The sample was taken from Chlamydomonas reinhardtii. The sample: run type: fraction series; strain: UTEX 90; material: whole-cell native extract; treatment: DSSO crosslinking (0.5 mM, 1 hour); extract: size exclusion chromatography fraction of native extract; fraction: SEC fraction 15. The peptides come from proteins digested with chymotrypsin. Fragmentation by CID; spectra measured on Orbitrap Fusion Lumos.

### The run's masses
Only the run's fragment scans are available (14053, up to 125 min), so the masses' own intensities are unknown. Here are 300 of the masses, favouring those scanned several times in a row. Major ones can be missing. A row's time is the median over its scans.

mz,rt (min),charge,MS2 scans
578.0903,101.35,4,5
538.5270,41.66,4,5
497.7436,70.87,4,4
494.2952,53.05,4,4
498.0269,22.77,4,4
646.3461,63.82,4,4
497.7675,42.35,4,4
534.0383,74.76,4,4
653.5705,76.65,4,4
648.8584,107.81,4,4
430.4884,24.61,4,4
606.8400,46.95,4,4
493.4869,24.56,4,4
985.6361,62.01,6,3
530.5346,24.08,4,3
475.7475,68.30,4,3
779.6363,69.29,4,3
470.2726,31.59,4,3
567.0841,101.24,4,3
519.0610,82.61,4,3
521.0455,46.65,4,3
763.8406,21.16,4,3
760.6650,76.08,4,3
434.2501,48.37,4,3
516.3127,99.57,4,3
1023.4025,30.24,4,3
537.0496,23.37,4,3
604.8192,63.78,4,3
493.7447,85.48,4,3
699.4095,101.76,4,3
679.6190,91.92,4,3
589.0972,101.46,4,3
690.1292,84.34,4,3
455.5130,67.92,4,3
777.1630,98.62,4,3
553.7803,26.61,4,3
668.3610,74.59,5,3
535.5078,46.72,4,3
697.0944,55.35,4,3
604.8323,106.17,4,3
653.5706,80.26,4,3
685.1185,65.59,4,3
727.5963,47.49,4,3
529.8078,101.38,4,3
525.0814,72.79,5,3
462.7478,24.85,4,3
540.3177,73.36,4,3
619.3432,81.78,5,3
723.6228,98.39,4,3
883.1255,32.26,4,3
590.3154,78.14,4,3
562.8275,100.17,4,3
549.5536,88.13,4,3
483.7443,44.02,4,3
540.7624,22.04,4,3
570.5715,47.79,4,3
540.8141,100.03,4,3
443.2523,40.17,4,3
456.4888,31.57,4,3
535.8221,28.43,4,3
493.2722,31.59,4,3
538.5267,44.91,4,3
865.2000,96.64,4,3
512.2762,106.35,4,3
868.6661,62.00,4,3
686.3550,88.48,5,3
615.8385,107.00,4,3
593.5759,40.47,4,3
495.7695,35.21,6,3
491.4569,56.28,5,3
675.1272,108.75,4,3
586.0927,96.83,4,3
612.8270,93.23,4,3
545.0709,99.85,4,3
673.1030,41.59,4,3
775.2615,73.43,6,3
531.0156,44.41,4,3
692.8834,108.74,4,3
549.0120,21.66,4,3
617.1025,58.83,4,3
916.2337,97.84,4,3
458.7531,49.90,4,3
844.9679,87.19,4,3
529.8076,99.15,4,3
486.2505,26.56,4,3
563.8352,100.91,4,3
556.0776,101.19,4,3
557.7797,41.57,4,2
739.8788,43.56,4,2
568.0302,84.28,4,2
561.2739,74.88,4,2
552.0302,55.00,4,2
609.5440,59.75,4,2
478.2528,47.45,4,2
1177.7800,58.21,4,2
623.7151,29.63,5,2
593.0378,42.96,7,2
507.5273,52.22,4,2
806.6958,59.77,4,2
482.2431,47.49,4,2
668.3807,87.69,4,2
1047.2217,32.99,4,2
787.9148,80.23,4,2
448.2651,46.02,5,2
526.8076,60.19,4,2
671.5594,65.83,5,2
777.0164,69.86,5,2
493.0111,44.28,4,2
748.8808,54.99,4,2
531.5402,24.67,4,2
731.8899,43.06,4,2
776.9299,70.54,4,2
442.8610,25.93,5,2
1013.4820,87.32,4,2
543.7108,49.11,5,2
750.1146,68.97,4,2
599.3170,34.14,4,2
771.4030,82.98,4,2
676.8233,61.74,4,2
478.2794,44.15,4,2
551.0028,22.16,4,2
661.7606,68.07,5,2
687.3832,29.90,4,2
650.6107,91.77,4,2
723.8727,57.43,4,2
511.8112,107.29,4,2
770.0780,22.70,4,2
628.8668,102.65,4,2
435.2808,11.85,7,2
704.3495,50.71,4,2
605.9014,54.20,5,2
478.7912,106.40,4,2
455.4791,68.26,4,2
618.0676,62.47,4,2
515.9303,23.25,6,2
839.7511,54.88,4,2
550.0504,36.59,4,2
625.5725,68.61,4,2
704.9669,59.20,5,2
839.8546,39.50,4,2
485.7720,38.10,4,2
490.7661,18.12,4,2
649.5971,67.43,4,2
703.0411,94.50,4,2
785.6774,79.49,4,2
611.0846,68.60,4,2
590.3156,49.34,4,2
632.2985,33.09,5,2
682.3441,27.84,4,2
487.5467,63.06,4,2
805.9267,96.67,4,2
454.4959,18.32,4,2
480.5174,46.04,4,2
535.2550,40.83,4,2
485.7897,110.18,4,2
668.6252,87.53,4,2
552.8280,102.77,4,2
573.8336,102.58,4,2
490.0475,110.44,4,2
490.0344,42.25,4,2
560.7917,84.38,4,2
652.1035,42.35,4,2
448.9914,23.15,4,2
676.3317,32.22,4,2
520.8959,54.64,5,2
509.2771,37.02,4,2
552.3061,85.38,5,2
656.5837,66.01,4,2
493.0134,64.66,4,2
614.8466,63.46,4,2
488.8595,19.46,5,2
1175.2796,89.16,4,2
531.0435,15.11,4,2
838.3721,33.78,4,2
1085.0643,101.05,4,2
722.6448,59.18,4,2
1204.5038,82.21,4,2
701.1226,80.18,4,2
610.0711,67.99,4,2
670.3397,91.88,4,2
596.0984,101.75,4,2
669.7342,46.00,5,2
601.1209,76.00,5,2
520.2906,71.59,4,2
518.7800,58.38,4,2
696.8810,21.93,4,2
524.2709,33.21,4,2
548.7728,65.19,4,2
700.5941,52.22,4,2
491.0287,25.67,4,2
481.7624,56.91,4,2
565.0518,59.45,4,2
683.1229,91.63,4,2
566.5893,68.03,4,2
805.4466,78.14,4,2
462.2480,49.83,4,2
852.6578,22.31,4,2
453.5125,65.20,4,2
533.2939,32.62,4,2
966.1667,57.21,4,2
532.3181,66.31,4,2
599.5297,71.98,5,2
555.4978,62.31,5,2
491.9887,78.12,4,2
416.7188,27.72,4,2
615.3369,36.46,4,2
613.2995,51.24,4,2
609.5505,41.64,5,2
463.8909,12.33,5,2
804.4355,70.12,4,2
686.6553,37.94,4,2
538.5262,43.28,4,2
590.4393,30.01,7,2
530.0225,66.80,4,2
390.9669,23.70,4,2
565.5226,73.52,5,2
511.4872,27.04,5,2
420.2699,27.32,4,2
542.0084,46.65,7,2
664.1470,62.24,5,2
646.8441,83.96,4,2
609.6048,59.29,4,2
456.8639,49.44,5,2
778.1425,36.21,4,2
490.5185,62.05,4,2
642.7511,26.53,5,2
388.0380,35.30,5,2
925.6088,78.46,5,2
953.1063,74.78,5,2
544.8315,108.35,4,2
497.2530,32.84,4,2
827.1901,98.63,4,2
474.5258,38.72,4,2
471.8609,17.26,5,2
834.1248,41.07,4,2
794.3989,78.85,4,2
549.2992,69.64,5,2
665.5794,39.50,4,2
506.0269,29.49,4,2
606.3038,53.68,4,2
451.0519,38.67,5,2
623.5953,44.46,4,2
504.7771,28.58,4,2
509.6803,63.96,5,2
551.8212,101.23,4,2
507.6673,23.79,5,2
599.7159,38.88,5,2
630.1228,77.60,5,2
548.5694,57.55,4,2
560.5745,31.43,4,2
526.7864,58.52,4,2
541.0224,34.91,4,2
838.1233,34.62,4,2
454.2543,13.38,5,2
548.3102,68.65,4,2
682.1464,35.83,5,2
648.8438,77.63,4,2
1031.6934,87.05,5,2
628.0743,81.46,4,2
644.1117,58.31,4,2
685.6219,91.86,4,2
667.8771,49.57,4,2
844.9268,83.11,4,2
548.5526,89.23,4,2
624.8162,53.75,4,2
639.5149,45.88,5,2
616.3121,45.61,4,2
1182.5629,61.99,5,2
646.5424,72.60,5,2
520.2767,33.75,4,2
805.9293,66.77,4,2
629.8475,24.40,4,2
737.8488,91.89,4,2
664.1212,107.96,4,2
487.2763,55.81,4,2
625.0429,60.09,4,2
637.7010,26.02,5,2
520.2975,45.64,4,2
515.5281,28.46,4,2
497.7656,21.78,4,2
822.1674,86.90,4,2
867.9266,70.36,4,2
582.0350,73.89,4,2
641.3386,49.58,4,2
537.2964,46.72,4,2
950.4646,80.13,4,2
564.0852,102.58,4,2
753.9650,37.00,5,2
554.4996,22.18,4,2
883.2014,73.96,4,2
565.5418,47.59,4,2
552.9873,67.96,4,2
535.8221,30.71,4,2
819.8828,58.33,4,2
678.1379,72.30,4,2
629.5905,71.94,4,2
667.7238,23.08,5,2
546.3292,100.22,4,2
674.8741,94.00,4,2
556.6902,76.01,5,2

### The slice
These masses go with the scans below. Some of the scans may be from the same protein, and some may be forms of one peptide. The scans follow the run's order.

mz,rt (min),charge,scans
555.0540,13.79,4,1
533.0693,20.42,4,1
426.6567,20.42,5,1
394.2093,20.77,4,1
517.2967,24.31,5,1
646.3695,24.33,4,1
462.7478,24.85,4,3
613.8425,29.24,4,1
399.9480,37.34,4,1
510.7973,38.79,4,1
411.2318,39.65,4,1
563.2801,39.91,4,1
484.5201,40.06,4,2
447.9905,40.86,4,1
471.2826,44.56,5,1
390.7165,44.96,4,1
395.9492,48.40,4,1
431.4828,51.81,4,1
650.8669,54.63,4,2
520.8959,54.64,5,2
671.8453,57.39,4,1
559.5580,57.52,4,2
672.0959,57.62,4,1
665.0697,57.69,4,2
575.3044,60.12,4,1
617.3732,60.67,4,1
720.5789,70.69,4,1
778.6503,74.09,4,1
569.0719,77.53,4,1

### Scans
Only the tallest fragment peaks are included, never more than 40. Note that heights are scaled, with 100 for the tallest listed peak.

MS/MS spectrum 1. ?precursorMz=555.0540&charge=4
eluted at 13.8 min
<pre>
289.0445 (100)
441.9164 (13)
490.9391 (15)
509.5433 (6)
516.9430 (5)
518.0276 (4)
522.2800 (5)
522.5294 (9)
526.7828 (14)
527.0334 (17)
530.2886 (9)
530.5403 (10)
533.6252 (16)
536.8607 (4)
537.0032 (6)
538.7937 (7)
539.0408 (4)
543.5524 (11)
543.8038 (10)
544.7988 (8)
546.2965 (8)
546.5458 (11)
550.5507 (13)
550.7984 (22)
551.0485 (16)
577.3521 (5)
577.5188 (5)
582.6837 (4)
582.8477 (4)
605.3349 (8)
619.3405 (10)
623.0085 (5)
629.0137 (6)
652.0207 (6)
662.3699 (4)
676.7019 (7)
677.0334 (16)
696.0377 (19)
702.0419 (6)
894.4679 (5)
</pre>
Peptide call: GGRNKRRGSKPEFQSKASGGL
Confidence: 0.90
Annotation:
441.9164: b12^3
490.9391: b13^3
516.9430: y15^3
533.6252: b14^3
550.5507: parent-H2O^4
550.7984: parent-NH3^4
551.0485: parent-NH3^4+i
605.3349: b16^3
619.3405: y7
629.0137: b17^3
662.3699: b12^2
677.0334: b19^3
696.0377: b20^3
894.4679: y9

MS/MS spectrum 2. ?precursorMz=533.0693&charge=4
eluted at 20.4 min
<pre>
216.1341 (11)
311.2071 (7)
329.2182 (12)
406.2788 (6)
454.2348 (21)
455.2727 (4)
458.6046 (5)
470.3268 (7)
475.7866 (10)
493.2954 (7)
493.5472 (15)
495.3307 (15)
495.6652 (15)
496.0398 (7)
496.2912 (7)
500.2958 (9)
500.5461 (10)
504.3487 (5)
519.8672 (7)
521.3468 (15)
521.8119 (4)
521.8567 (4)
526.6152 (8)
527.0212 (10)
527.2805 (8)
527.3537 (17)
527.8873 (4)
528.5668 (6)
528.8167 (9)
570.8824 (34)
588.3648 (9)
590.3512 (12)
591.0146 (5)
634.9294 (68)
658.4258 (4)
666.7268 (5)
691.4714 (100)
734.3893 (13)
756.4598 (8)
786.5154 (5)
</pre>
Peptide call: VRQAINSGKPKPPPATKNIL
Confidence: 0.90
Annotation:
455.2727: b4
458.6046: b13^3
475.7866: y9^2
528.5668: parent-H2O^4
528.8167: parent-NH3^4
588.3648: y5
590.3512: b11^2
591.0146: b17^3
666.7268: b19^3
756.4598: y7

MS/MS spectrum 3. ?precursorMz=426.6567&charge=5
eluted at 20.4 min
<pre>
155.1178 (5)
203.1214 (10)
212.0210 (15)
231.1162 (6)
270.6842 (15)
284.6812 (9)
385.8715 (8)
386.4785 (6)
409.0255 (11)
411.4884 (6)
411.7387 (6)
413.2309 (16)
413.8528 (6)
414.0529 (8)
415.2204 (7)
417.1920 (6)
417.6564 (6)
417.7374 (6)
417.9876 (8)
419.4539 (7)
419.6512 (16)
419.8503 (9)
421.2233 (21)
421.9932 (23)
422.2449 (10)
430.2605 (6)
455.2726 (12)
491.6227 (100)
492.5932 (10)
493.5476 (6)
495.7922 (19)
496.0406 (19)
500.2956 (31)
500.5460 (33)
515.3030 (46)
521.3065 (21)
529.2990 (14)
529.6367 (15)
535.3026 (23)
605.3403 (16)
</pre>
Peptide call: VRQAINSGKPKPPPATKNIL
Confidence: 0.60
Annotation:
284.6812: b5^2
455.2726: b4
521.3065: y15^3

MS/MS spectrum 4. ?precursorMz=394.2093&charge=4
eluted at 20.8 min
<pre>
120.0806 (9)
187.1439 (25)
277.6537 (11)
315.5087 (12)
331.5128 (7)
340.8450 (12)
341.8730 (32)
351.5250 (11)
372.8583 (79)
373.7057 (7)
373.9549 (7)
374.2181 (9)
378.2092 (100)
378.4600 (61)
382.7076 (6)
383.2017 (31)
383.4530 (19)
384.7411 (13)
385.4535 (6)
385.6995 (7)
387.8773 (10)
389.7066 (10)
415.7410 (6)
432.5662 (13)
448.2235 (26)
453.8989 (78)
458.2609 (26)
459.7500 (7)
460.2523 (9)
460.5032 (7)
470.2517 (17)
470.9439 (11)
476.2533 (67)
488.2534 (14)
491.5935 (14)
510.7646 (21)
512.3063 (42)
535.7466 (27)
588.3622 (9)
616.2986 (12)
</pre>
Peptide call: TLKDGDRPHLM(+15.99)KF
Confidence: 0.99
Annotation:
120.0806: immonium F
187.1439: a2
277.6537: y4^2
315.5087: y7^3
340.8450: b9^3
372.8583: y9^3
378.2092: parent-CH4SO^4
378.4600: parent-CH4SO^4+i
389.7066: parent-H2O^4
453.8989: y11^3
458.2609: b4
470.2517: b12^3
491.5935: y12^3
510.7646: b9^2
616.2986: y10^2

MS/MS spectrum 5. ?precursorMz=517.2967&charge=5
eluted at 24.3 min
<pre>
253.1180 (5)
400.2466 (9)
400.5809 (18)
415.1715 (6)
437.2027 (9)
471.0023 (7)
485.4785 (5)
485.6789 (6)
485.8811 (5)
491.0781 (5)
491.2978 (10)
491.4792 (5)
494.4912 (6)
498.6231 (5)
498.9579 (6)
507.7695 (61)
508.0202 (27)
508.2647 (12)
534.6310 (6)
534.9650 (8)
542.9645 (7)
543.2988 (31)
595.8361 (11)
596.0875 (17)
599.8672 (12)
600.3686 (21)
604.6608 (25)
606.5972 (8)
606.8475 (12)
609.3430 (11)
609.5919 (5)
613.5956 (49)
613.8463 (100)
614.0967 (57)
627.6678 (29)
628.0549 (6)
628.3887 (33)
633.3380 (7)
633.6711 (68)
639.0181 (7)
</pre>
Peptide call: DKKRVKPEIHVYPADHPKAVAAL
Confidence: 0.45
Close rivals: VPLPQQRPAAVAAEEPQAKRQKVA (0.15)
Annotation, taking the likeliest candidate:
491.2978: b8^2
498.6231: b12^3
498.9579: b12^3+i
534.6310: y15^3
534.9650: y15^3+i

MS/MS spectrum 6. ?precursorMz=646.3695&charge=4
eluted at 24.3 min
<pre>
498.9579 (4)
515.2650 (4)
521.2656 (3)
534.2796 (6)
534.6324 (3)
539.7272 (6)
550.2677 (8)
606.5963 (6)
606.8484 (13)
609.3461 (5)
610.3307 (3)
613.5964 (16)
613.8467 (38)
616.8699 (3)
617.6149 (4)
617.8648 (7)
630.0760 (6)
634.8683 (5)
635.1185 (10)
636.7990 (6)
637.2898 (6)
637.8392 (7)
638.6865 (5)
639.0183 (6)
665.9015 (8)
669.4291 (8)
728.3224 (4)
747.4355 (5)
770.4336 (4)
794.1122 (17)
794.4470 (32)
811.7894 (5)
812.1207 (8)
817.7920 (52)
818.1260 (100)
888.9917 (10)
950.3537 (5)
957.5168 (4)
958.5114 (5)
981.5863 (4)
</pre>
Peptide call: DKKRVKPEIHVYPADHPKAVAAL
Confidence: 0.90
Annotation:
534.6324: y15^3
617.6149: y22^4
617.8648: y22^4+i
638.6865: b16^3
639.0183: b16^3+i
665.9015: b11^2
669.4291: y7
747.4355: b12^2
770.4336: b20^3
794.1122: b21^3
794.4470: b21^3+i
817.7920: b22^3
818.1260: b22^3+i
888.9917: b15^2
957.5168: b16^2
981.5863: b8

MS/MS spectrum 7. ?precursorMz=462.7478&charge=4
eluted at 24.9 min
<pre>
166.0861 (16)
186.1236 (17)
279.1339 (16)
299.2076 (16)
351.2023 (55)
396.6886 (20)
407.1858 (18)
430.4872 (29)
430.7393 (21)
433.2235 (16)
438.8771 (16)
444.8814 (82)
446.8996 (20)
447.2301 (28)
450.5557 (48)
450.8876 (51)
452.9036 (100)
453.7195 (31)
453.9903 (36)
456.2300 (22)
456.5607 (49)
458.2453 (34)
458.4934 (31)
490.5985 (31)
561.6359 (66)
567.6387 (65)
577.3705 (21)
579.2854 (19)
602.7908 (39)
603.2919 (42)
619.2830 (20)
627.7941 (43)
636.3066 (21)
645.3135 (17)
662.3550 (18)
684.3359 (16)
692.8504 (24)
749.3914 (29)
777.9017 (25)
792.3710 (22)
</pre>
Peptide call: EGERARTKDNNLLGKF
Confidence: 0.90
Annotation:
166.0861: y1
299.2076: int LGK
351.2023: y3
430.4872: y15^4
430.7393: y15^4+i
458.2453: parent-H2O^4
458.4934: parent-NH3^4
561.6359: b15^3
577.3705: y5
579.2854: b10^2
627.7941: b11-NH3^2
636.3066: b11^2
684.3359: b12-NH3^2
692.8504: b12^2
749.3914: b13^2
777.9017: b14^2

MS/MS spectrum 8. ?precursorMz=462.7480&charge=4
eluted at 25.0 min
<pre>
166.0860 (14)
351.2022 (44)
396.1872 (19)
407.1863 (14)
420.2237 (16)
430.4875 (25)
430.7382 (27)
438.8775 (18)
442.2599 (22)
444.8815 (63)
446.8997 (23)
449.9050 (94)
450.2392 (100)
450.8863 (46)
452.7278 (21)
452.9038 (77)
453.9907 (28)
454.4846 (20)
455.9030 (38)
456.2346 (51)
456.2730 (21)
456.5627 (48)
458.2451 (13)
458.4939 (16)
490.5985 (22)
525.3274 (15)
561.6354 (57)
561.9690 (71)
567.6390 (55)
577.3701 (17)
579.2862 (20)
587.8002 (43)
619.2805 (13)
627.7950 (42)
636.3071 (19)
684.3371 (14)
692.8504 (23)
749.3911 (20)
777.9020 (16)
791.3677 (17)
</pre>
Same precursor as scan 7 and at about the same time. Shared peaks include that scan's b12^2, b13^2, b14^2, b15^3, y1, y3, y5 and y15^4.
Peptide call: EGERARTKDNNLLGKF
Confidence: 0.90
Annotation:
166.0860: y1
351.2022: y3
430.4875: y15^4
430.7382: y15^4+i
456.2346: b8-NH3^2
458.2451: parent-H2O^4
458.4939: parent-NH3^4
561.6354: b15^3
561.9690: b15^3+i
577.3701: y5
579.2862: b10^2
627.7950: b11-NH3^2
636.3071: b11^2
684.3371: b12-NH3^2
692.8504: b12^2
749.3911: b13^2
777.9020: b14^2

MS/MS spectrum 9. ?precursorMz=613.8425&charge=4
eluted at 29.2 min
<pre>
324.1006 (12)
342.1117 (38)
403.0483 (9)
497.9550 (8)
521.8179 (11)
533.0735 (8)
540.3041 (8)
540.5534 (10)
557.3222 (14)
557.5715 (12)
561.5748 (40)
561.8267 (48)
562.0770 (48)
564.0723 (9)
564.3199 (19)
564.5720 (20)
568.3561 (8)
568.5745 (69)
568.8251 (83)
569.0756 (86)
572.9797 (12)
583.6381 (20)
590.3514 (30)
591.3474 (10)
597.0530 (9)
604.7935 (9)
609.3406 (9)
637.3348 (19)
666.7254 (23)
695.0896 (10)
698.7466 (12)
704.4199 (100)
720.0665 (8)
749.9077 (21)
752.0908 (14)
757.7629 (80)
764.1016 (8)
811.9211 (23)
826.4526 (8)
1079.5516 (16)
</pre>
Relative to scan 2, the neutral mass is about 323.09 Da heavier. The peaks in common include scan 2's b11^2 and b19^3. Shifted by that mass, divided by the ion's charge: scan 2's y7 to 1079.5516 (y9 here), y9^2 to 637.3348 (y11^2 here).
Peptide call: VRQAINSGKPKPPPATKNILC(+57.02)Y
Confidence: 0.90
Annotation:
324.1006: y2-H2O
342.1117: y2
568.3561: b5
590.3514: b11^2
609.3406: parent-H2O^4
637.3348: y11^2
666.7254: b19^3
704.4199: b20^3
749.9077: y13^2
757.7629: b21^3
826.4526: b8
1079.5516: y9

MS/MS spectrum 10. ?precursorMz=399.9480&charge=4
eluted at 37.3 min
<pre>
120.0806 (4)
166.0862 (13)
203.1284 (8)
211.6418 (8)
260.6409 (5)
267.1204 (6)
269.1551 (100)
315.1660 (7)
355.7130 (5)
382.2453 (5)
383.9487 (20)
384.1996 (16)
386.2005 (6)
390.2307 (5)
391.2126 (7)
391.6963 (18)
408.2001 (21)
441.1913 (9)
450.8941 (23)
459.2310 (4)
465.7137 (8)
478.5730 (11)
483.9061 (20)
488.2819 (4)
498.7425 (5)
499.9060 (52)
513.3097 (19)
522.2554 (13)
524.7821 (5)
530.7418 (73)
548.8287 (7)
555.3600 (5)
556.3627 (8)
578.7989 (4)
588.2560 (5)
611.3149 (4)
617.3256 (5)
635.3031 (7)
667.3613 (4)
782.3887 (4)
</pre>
Peptide call: VM(+15.99)GHLLDYDDKKF
Confidence: 0.99
Annotation:
120.0806: immonium F
166.0862: y1
203.1284: y3-NH3^2
211.6418: y3^2
260.6409: y4-NH3^2
269.1551: y4^2
383.9487: parent-CH4SO^4
384.1996: parent-CH4SO^4+i
386.2005: y9^3
391.6963: b7^2
408.2001: y6^2
441.1913: b4
450.8941: y11^3
465.7137: y7^2
499.9060: y12^3
522.2554: y8^2
530.7418: b9^2
578.7989: y9^2
588.2560: b10^2
635.3031: y5-NH3
667.3613: b6
782.3887: b7

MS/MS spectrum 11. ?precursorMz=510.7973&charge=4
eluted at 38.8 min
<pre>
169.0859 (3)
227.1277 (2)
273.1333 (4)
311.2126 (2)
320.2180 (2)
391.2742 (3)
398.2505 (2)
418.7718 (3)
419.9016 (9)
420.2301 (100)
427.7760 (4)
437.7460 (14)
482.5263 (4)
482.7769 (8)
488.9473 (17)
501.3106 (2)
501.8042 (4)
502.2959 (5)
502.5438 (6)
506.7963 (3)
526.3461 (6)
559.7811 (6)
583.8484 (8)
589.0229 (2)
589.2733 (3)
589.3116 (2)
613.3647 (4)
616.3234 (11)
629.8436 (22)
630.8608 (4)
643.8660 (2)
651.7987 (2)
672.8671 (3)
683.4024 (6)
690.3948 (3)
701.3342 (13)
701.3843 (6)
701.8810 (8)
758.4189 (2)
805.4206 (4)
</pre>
Peptide call: GRAIKLGIIEDTTNRNRL
Confidence: 0.90
Annotation:
311.2126: b6-H2O^2
320.2180: b6^2
398.2505: b4
437.7460: y7^2
526.3461: b5
559.7811: y9^2
583.8484: b11^2
616.3234: y10^2
672.8671: y11^2

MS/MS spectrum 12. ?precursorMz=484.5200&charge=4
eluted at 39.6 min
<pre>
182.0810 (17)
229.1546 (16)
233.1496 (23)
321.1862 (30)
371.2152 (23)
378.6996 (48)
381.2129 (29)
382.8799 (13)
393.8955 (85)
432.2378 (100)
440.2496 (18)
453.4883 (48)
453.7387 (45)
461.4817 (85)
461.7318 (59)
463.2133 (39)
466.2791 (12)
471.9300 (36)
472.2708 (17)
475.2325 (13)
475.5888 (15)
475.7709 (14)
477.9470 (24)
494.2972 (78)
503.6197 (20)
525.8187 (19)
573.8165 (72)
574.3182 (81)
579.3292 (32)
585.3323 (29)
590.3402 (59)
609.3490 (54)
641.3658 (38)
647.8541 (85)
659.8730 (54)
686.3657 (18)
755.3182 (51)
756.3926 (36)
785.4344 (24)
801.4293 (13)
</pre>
Peptide call: KPKSVKDVPAEDFIKAY
Confidence: 0.90
Annotation:
182.0810: y1
321.1862: y5^2
378.6996: y6^2
381.2129: y3
393.8955: b11^3
432.2378: b12^3
440.2496: int KDVP
494.2972: y4
525.8187: b10^2
585.3323: b16^3
590.3402: b11^2
641.3658: y5
647.8541: b12^2
756.3926: y6

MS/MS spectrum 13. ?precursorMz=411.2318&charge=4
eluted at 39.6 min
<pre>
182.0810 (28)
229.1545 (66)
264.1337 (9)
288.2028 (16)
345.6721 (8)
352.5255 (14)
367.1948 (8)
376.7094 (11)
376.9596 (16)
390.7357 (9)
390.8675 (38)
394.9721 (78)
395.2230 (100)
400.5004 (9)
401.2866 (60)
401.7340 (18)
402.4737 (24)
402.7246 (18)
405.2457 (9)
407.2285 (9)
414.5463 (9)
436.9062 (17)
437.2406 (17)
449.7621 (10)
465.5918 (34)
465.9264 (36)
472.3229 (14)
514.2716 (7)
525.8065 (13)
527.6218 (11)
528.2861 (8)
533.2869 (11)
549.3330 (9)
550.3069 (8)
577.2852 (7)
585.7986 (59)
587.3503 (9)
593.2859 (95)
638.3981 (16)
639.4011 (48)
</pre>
Peptide call: ATRPPKFEQDAIRL
Confidence: 0.90
Annotation:
288.2028: y2
352.5255: b9^3
390.8675: b10^3
401.2866: y3
414.5463: b11^3
472.3229: y4
528.2861: b9^2
577.2852: b10-NH3^2
585.7986: b10^2
587.3503: y5

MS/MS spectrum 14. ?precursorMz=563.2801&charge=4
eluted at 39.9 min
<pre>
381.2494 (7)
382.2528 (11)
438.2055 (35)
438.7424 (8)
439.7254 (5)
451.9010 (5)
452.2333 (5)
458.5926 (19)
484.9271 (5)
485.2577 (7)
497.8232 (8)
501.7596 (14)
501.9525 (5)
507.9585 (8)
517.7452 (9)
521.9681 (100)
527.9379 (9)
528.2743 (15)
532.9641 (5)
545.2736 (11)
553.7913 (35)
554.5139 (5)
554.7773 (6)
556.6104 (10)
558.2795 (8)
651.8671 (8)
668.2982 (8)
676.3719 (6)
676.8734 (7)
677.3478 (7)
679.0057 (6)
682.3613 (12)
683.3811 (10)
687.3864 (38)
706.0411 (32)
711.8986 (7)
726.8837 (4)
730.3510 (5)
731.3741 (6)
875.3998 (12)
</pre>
Peptide call: unassigned

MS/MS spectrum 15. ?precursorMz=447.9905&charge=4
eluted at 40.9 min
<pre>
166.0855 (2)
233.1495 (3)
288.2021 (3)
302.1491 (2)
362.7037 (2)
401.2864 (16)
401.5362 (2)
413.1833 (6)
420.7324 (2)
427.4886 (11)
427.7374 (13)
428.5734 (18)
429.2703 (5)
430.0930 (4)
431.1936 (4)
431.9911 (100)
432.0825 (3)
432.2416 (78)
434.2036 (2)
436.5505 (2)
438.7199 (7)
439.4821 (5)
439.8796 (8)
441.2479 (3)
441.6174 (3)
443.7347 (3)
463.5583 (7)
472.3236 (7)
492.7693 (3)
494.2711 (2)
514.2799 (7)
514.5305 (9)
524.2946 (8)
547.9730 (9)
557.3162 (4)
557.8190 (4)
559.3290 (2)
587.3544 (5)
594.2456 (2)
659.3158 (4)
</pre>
Against scan 13, this peptide measures about 147.03 Da heavier. Recurring here: scan 13's y2, y3, y4 and y5. Shifted by that mass, divided by the ion's charge: scan 13's b9^3 to 401.5362 (b10^3 here), b10^2 to 659.3158 (b11^2 here), b10^3 to 439.8796 (b11^3 here), b11^3 to 463.5583 (b12^3 here).
Peptide call: M(+15.99)ATRPPKFEQDAIRL
Confidence: 0.90
Annotation:
288.2021: y2
401.2864: y3
401.5362: b10^3
431.9911: parent-CH4SO^4
432.2416: parent-CH4SO^4+i
439.8796: b11^3
443.7347: parent-NH3^4
463.5583: b12^3
472.3236: y4
524.2946: y13^3
547.9730: y14^3
587.3544: y5
659.3158: b11^2

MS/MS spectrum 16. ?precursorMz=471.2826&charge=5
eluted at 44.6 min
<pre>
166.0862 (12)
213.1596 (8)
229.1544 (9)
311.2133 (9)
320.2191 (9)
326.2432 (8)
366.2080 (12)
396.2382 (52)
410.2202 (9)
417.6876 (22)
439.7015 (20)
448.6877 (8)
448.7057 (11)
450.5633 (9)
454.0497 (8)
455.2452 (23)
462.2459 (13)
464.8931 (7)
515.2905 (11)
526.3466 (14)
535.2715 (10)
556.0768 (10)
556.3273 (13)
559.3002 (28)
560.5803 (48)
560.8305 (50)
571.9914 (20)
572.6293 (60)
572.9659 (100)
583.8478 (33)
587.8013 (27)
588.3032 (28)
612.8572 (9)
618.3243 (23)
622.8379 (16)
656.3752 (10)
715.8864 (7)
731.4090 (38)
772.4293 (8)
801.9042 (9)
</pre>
Compared with scan 11, this peptide measures about 312.22 Da heavier. The peaks in common include that scan's b5, b6^2 and b11^2. Shifted by that mass, divided by the ion's charge: that scan's y9^2 to 715.8864 (y12^2 here), y10^2 to 772.4293 (y13^2 here).
Peptide call: GRAIKLGIIEDTTNRNRLAKL
Confidence: 0.90
Annotation:
311.2133: b6-H2O^2
320.2191: b6^2
396.2382: y10^3
515.2905: y13^3
526.3466: b5
571.9914: y15^3
583.8478: b11^2
715.8864: y12^2
772.4293: y13^2

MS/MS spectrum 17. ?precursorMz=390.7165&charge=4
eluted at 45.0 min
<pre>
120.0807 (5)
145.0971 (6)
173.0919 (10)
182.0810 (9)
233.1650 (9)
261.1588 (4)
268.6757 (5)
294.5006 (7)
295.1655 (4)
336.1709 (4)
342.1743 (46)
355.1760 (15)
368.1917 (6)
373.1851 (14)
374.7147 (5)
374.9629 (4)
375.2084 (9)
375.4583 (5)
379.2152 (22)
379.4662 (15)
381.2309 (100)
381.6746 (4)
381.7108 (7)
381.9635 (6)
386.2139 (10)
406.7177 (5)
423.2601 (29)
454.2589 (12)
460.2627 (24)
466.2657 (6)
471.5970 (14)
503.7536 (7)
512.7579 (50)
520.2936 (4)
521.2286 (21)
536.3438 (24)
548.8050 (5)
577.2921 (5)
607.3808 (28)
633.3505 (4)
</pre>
Peptide call: FKTSGKYPDIKLY
Confidence: 0.99
Annotation:
120.0807: immonium F
182.0810: y1
268.6757: y4^2
295.1655: y2
342.1743: b9^3
374.7147: y6^2
386.2139: parent-H2O^4
406.7177: b7^2
423.2601: y3
460.2627: b12^3
471.5970: y12^3
503.7536: b9-H2O^2
512.7579: b9^2
520.2936: y8^2
536.3438: y4
548.8050: y9^2
633.3505: b11^2

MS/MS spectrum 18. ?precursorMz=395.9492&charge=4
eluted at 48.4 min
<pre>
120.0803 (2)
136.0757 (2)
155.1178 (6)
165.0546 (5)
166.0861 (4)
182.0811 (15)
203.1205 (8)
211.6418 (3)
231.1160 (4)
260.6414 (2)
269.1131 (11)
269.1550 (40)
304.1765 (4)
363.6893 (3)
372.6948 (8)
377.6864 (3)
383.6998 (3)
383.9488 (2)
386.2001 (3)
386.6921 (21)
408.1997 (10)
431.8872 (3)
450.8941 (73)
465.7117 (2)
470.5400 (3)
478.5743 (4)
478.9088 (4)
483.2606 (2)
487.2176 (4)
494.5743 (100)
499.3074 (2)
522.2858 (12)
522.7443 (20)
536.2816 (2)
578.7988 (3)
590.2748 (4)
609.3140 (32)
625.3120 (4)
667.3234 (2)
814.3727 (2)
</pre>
Against scan 10, this peptide measures about 16.00 Da lighter. Recurring here: that scan's y1, y3^2, y4^2, y6^2, y7^2, y9^2, y9^3 and y11^3. Moved by the same mass, divided by the ion's charge: scan 10's b7^2 to 383.6998, b9^2 to 522.7443, y12^3 to 494.5743.
Peptide call: VMGHLLDYDDKKF
Confidence: 0.99
Annotation:
120.0803: immonium F
136.0757: immonium Y
166.0861: y1
203.1205: a2
211.6418: y3^2
231.1160: b2
260.6414: b5-H2O^2
269.1550: y4^2
383.6998: b7^2
386.2001: y9^3
408.1997: y6^2
431.8872: y10^3
450.8941: y11^3
465.7117: y7^2
494.5743: y12^3
522.7443: b9^2
578.7988: y9^2
667.3234: y11-NH3^2

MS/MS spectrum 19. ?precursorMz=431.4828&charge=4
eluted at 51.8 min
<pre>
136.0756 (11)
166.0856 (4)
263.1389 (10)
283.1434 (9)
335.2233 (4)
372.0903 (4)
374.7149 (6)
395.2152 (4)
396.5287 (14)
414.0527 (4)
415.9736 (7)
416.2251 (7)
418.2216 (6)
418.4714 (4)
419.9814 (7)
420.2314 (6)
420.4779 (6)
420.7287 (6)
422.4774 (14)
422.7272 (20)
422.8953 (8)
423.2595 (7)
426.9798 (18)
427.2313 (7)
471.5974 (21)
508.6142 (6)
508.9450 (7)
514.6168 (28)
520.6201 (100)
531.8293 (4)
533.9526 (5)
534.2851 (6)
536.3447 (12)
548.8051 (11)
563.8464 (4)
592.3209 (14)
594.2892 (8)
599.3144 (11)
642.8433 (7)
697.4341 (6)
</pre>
Compared with scan 17, this peptide measures about 163.07 Da heavier. The peaks in common include that scan's y3, y4, y6^2, y9^2 and y12^3. Moved by the same mass, divided by the ion's charge: that scan's b9^2 to 594.2892 (b10^2 here), b9^3 to 396.5287 (b10^3 here), b12^3 to 514.6168 (b13^3 here).
Peptide call: YFKTSGKYPDIKLY
Confidence: 0.99
Annotation:
136.0756: immonium Y
283.1434: a2
374.7149: y6^2
395.2152: y10^3
396.5287: b10^3
423.2595: y3
426.9798: parent-H2O^4
427.2313: parent-H2O^4+i
471.5974: y12^3
514.6168: b13^3
520.6201: y13^3
536.3447: y4
548.8051: y9^2
592.3209: y10^2
594.2892: b10^2
642.8433: y11^2

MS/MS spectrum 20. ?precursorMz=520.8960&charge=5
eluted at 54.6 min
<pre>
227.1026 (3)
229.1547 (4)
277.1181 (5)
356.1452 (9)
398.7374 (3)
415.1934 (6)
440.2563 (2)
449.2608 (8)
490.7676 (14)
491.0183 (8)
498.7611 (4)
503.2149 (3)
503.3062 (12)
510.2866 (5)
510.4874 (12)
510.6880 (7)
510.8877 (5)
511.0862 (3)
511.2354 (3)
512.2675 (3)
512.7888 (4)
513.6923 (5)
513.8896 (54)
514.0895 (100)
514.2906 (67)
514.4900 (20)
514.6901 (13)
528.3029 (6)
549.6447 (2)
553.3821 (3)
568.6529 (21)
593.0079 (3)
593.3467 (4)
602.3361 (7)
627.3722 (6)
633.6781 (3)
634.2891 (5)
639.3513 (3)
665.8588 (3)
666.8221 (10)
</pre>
Peptide call: IRVAIDQTGIATTDRLKPERAIY
Confidence: 0.60
Annotation:
398.7374: b7^2
440.2563: b8-H2O^2
449.2608: b8^2
549.6447: y14^3
553.3821: b5
568.6529: y15^3
602.3361: y16^3

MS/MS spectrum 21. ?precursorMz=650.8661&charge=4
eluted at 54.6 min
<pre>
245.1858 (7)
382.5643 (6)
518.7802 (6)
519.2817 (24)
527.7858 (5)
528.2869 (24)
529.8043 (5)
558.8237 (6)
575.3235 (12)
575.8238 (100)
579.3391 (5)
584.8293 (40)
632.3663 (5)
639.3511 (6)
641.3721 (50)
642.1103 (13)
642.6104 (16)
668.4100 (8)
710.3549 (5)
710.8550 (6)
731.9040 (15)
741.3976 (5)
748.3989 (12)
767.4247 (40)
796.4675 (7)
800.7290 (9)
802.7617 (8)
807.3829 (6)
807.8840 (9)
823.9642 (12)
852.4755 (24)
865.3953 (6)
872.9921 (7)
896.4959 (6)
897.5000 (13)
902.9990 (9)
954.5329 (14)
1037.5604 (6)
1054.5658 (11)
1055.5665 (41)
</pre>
Peptide call: IRVAIDQTGIATTDRLKPERAIY
Confidence: 0.90
Annotation:
382.5643: y9^3
668.4100: b6
731.9040: y12^2
748.3989: y6
767.4247: y13^2
796.4675: b7
823.9642: y14^2
852.4755: y15^2
902.9990: y16^2
954.5329: b9

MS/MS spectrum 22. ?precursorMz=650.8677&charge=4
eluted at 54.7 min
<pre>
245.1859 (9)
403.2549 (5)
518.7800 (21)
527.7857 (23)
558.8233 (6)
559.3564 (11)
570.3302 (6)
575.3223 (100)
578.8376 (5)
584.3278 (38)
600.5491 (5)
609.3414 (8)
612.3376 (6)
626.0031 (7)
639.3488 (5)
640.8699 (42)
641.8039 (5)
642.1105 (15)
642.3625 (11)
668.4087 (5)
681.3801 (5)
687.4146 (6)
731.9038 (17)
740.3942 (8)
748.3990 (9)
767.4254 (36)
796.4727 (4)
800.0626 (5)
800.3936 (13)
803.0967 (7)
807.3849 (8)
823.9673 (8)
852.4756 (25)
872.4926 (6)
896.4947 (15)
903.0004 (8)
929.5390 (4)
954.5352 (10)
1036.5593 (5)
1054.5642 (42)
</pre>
Same precursor as scan 21 and at about the same time. Shared peaks include that scan's b7, b9, y6, y12^2, y13^2, y14^2, y15^2 and y16^2.
Peptide call: IRVAIDQTGIATTDRLKPERAIY
Confidence: 0.90
Annotation:
668.4087: b6
681.3801: y11^2
731.9038: y12^2
748.3990: y6
767.4254: y13^2
796.4727: b7
823.9673: y14^2
852.4756: y15^2
903.0004: y16^2
954.5352: b9

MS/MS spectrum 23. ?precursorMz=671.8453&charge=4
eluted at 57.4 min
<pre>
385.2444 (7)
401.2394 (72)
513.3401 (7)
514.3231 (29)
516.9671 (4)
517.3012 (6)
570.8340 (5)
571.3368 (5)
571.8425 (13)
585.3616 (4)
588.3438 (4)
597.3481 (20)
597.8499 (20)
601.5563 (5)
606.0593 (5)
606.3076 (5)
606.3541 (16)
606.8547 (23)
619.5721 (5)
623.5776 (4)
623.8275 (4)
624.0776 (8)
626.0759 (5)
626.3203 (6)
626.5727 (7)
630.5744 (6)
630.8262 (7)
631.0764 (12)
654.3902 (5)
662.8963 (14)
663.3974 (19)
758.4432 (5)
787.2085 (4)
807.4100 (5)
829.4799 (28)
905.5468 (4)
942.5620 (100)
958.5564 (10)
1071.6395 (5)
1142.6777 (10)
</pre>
Peptide call: TDTERLIGDAAKNQVAMNPRHTVF
Confidence: 0.60
Annotation:
807.4100: b22^3

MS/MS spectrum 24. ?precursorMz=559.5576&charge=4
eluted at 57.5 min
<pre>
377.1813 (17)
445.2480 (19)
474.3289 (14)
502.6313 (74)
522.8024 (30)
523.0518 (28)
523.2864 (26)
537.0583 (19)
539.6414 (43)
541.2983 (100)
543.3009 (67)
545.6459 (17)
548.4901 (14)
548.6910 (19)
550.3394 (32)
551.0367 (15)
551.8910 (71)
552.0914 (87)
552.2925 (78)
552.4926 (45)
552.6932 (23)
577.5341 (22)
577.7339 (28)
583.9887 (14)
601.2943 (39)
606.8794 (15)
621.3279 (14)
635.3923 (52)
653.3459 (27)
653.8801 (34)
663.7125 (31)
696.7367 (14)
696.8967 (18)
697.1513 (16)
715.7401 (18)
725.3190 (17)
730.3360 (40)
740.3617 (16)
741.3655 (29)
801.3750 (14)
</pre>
Peptide call: SIREDEAKDLVRGTRITLY
Confidence: 0.90
Annotation:
502.6313: y13^3
545.6459: y14^3
583.9887: y15^3
601.2943: b5
653.8801: y11^2
730.3360: b6
801.3750: b7

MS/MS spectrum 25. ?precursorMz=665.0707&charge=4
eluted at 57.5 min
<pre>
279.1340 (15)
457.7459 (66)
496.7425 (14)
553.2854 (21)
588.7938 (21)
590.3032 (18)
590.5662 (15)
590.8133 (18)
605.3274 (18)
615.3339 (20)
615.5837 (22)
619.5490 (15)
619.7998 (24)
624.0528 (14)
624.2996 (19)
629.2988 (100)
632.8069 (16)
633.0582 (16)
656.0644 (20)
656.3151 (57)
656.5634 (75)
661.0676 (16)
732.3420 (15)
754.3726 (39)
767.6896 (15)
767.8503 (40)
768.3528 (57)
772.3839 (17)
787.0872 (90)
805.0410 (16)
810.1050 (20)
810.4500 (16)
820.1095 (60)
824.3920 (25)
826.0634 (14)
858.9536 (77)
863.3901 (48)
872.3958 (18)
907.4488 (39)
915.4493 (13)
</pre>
Peptide call: EVKATAGDTHLGGEDFDERLVNHF
Confidence: 0.90
Annotation:
457.7459: y7^2
496.7425: b10-H2O^2
553.2854: b11-H2O^2
588.7938: y9^2
629.2988: y16^3
632.8069: y23^4
633.0582: y23^4+i
732.3420: b15-H2O^2
754.3726: b8-H2O
767.6896: y21^3
767.8503: y13^2
768.3528: y13^2+i
772.3839: b8
824.3920: y14^2
863.3901: b17-H2O^2
872.3958: b17^2

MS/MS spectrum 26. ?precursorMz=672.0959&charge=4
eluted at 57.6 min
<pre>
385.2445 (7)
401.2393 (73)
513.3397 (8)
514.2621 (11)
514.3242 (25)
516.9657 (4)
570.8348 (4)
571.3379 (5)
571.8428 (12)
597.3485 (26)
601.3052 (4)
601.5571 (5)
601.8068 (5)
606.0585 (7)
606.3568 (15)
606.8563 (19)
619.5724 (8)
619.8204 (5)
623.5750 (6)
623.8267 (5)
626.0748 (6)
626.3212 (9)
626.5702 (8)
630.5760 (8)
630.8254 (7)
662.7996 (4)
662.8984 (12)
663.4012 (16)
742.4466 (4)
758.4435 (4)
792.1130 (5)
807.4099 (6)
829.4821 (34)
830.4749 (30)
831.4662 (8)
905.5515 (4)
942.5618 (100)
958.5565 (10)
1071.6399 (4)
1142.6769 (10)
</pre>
Peptide call: unknown

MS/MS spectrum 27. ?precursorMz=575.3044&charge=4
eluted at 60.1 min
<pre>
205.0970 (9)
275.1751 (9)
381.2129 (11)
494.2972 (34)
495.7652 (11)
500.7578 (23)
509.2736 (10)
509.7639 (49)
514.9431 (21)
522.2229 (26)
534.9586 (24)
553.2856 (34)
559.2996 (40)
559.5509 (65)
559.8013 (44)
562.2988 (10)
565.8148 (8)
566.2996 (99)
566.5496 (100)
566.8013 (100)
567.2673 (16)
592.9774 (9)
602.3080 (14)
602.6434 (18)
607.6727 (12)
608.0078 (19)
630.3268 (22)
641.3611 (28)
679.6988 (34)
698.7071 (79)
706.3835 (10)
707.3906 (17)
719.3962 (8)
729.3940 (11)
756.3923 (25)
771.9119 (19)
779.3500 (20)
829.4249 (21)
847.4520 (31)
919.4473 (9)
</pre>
Compared with scan 12, this peptide measures about 363.14 Da heavier. The peaks in common include that scan's y3, y4, y5 and y6. Shifted by that mass, divided by the ion's charge: that scan's b10^2 to 707.3906 (b13^2 here), b11^2 to 771.9119 (b14^2 here), b11^3 to 514.9431 (b14^3 here), b12^2 to 829.4249 (b15^2 here), b12^3 to 553.2856 (b15^3 here).
Peptide call: (+42.01)-ASYKPKSVKDVPAEDFIKAY
Confidence: 0.85
Annotation:
381.2129: y3
494.2972: y4
514.9431: b14^3
553.2856: b15^3
602.3080: b16^3
602.6434: b16^3+i
641.3611: y5
706.3835: b19^3
707.3906: b13^2
756.3923: y6
771.9119: b14^2
829.4249: b15^2

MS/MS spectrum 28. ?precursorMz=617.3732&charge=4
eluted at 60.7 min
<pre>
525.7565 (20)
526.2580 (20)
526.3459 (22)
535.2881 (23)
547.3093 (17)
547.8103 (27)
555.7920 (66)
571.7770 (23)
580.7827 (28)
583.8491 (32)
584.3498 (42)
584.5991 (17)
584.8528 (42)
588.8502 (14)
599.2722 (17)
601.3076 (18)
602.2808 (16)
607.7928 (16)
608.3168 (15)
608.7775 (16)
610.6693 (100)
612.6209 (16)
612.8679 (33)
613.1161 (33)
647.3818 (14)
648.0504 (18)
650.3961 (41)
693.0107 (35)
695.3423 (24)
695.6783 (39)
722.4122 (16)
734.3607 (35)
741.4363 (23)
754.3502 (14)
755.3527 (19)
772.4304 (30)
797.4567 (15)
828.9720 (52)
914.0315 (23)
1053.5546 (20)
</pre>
Peptide call: GRAIKLGIIEDTTNRNRLAKLL as its M+1 isotope
Confidence: 0.60
Annotation:
526.3459: b5
583.8491: b11^2
584.3498: b11^2+i
584.8528: b11^2+2i
612.6209: parent-H2O^4
612.8679: parent-NH3^4
613.1161: parent-NH3^4+i
647.3818: y17^3
650.3961: y11^2
772.4304: y13^2
828.9720: y14^2
914.0315: y16^2

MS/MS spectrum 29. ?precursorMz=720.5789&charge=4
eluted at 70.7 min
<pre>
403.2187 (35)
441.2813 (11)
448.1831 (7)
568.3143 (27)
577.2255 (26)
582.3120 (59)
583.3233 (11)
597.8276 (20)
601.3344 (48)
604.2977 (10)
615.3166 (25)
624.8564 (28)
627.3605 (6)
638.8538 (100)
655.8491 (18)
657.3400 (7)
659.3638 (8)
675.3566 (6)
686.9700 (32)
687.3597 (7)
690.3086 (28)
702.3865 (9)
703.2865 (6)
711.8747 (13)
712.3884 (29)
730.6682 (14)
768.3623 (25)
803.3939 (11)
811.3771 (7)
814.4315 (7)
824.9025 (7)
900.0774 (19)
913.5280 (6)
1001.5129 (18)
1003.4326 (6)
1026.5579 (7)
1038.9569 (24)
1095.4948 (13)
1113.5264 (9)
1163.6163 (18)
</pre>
Peptide call: GMLVTC(+57.02)DAGREDRAGDEATALIEEHY
Confidence: 0.60
Annotation:
448.1831: y3
577.2255: y4
690.3086: y5
730.6682: b21^3
768.3623: b22^3
803.3939: y6
811.3771: b23^3
900.0774: b25^3
1003.4326: b19^2
1038.9569: b20^2
1095.4948: b21^2

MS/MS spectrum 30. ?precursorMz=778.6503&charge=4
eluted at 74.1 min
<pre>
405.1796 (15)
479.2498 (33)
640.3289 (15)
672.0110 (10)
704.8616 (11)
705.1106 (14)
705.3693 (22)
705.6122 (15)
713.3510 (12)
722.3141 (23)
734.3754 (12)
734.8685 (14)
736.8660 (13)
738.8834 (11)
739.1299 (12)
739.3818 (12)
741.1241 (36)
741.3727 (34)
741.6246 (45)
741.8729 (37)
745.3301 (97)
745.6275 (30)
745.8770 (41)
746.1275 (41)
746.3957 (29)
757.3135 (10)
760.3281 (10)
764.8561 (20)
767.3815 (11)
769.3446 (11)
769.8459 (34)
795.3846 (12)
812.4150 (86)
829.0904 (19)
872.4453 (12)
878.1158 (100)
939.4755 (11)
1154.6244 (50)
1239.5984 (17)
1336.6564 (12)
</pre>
Peptide call: RPDANIRQQAEQHLDQLKQTNFPSYL as its M+1 isotope
Confidence: 0.60
Annotation:
479.2498: y4
640.3289: b11^2
672.0110: b17^3
829.0904: b21^3
878.1158: b22^3
939.4755: b24^3

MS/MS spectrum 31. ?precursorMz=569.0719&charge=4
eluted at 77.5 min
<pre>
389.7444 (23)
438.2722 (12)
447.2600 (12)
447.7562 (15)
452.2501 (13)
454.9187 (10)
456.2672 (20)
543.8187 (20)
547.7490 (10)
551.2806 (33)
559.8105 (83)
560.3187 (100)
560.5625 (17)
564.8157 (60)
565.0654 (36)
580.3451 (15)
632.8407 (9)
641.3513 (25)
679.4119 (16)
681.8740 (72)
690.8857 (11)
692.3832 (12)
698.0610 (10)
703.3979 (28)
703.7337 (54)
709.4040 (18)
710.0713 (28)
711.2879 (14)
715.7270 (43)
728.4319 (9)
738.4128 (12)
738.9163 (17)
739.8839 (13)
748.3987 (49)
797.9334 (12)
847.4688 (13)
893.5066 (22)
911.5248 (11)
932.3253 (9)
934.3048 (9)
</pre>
Peptide call: KANDKIQLPSWVDVVKTGKF
Confidence: 0.99
Annotation:
389.7444: y7^2
447.2600: y8^2
447.7562: b8-NH3^2
452.2501: y4
454.9187: y12^3
456.2672: b8^2
564.8157: parent-NH3^4
565.0654: parent-NH3^4+i
580.3451: y5
632.8407: b11-NH3^2
641.3513: b11^2
679.4119: y6
681.8740: y12^2
690.8857: b12^2
703.3979: b19^3
703.7337: b19^3+i
715.7270: y19^3
738.4128: y13^2
738.9163: y13^2+i
739.8839: b13-NH3^2
748.3987: b13^2
797.9334: b14^2
847.4688: b15^2
893.5066: y8
911.5248: b8

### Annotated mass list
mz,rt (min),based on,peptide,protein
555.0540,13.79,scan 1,GGRNKRRGSKPEFQSKASGGL,Small ribosomal subunit protein eS19 (A8I403)
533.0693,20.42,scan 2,VRQAINSGKPKPPPATKNIL,Uncharacterized protein (A8HQC6)
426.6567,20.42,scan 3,VRQAINSGKPKPPPATKNIL (uncertain),"Uncharacterized protein (A8HQC6), if the peptide is right"
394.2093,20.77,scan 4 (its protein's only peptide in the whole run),TLKDGDRPHLM(+15.99)KF,Uncharacterized protein (A8HP90) (rests on one peptide)
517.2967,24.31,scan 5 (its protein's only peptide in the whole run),DKKRVKPEIHVYPADHPKAVAAL (only a guess),"Uncharacterized protein (A8INR7), if the peptide is right (rests on one peptide)"
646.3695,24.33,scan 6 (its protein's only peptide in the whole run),DKKRVKPEIHVYPADHPKAVAAL,Uncharacterized protein (A8INR7) (rests on one peptide)
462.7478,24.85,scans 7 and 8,EGERARTKDNNLLGKF,HSP70
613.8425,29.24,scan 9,VRQAINSGKPKPPPATKNILC(+57.02)Y,Uncharacterized protein (A8HQC6)
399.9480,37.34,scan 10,VM(+15.99)GHLLDYDDKKF,HSP90B
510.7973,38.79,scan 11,GRAIKLGIIEDTTNRNRL,HSP90B
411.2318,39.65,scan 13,ATRPPKFEQDAIRL,allantoinase (A8IWA3)
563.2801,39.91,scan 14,unknown,-
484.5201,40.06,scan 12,KPKSVKDVPAEDFIKAY,Small ribosomal subunit protein eS19 (A8I403)
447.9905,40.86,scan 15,M(+15.99)ATRPPKFEQDAIRL,allantoinase (A8IWA3)
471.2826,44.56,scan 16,GRAIKLGIIEDTTNRNRLAKL,HSP90B
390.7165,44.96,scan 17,FKTSGKYPDIKLY,Uncharacterized protein (A8HQC6)
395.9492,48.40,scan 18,VMGHLLDYDDKKF,HSP90B
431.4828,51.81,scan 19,YFKTSGKYPDIKLY,Uncharacterized protein (A8HQC6)
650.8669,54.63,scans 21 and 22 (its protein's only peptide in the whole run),IRVAIDQTGIATTDRLKPERAIY,Peptidase M11 gametolysin domain-containing protein (A8J363) (rests on one peptide)
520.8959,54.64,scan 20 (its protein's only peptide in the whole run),IRVAIDQTGIATTDRLKPERAIY (uncertain),"Peptidase M11 gametolysin domain-containing protein (A8J363), if the peptide is right (rests on one peptide)"
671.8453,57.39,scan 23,TDTERLIGDAAKNQVAMNPRHTVF (uncertain),"HSP70, if the peptide is right"
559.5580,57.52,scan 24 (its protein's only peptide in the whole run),SIREDEAKDLVRGTRITLY,HSP90C (rests on one peptide)
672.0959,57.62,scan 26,unknown,-
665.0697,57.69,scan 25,EVKATAGDTHLGGEDFDERLVNHF,HSP70
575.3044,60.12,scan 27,(+42.01)-ASYKPKSVKDVPAEDFIKAY,Small ribosomal subunit protein eS19 (A8I403)
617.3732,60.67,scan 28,GRAIKLGIIEDTTNRNRLAKLL as its M+1 isotope (uncertain),"HSP90B, if the peptide is right"
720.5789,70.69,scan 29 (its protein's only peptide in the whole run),GMLVTC(+57.02)DAGREDRAGDEATALIEEHY (uncertain),"THUMP domain-containing protein (A0A2K3CYK3), if the peptide is right (rests on one peptide)"
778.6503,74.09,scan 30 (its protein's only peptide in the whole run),RPDANIRQQAEQHLDQLKQTNFPSYL as its M+1 isotope (uncertain),"Importin N-terminal domain-containing protein (A0A2K3E702), if the peptide is right (rests on one peptide)"
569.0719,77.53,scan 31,KANDKIQLPSWVDVVKTGKF,Small ribosomal subunit protein eS19 (A8I403)

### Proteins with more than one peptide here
- Scans 1, 12, 27 and 31: 4 peptides of Small ribosomal subunit protein eS19 (CHLRE_02g106600v5, A8I403). These scans cover residues 2-21, 26-45 and 83-103 of its 150 residues.
- Scans 2, 9, 17 and 19: 4 peptides of Uncharacterized protein (CHLRE_01g028850v5, A8HQC6). These scans cover residues 101-122 and 144-157 of its 176 residues. Scan 3 may belong here too.
- Scans 7, 8 and 25: 2 peptides of Heat shock 70 kDa protein (HSP70, P25840). These scans cover residues 224-247 and 450-465 of its 650 residues. Scan 23 may belong here too.
- Scans 10, 11, 16 and 18: 3 peptides of Heat shock protein 90B (HSP90B, A0A220IUF1). These scans cover residues 514-534 and 601-613 of its 819 residues. Scan 28 may belong here too.
- Scans 13 and 15: 2 peptides of allantoinase (CHLRE_13g592050v5, A8IWA3). These scans cover residues 264-278 of its 512 residues.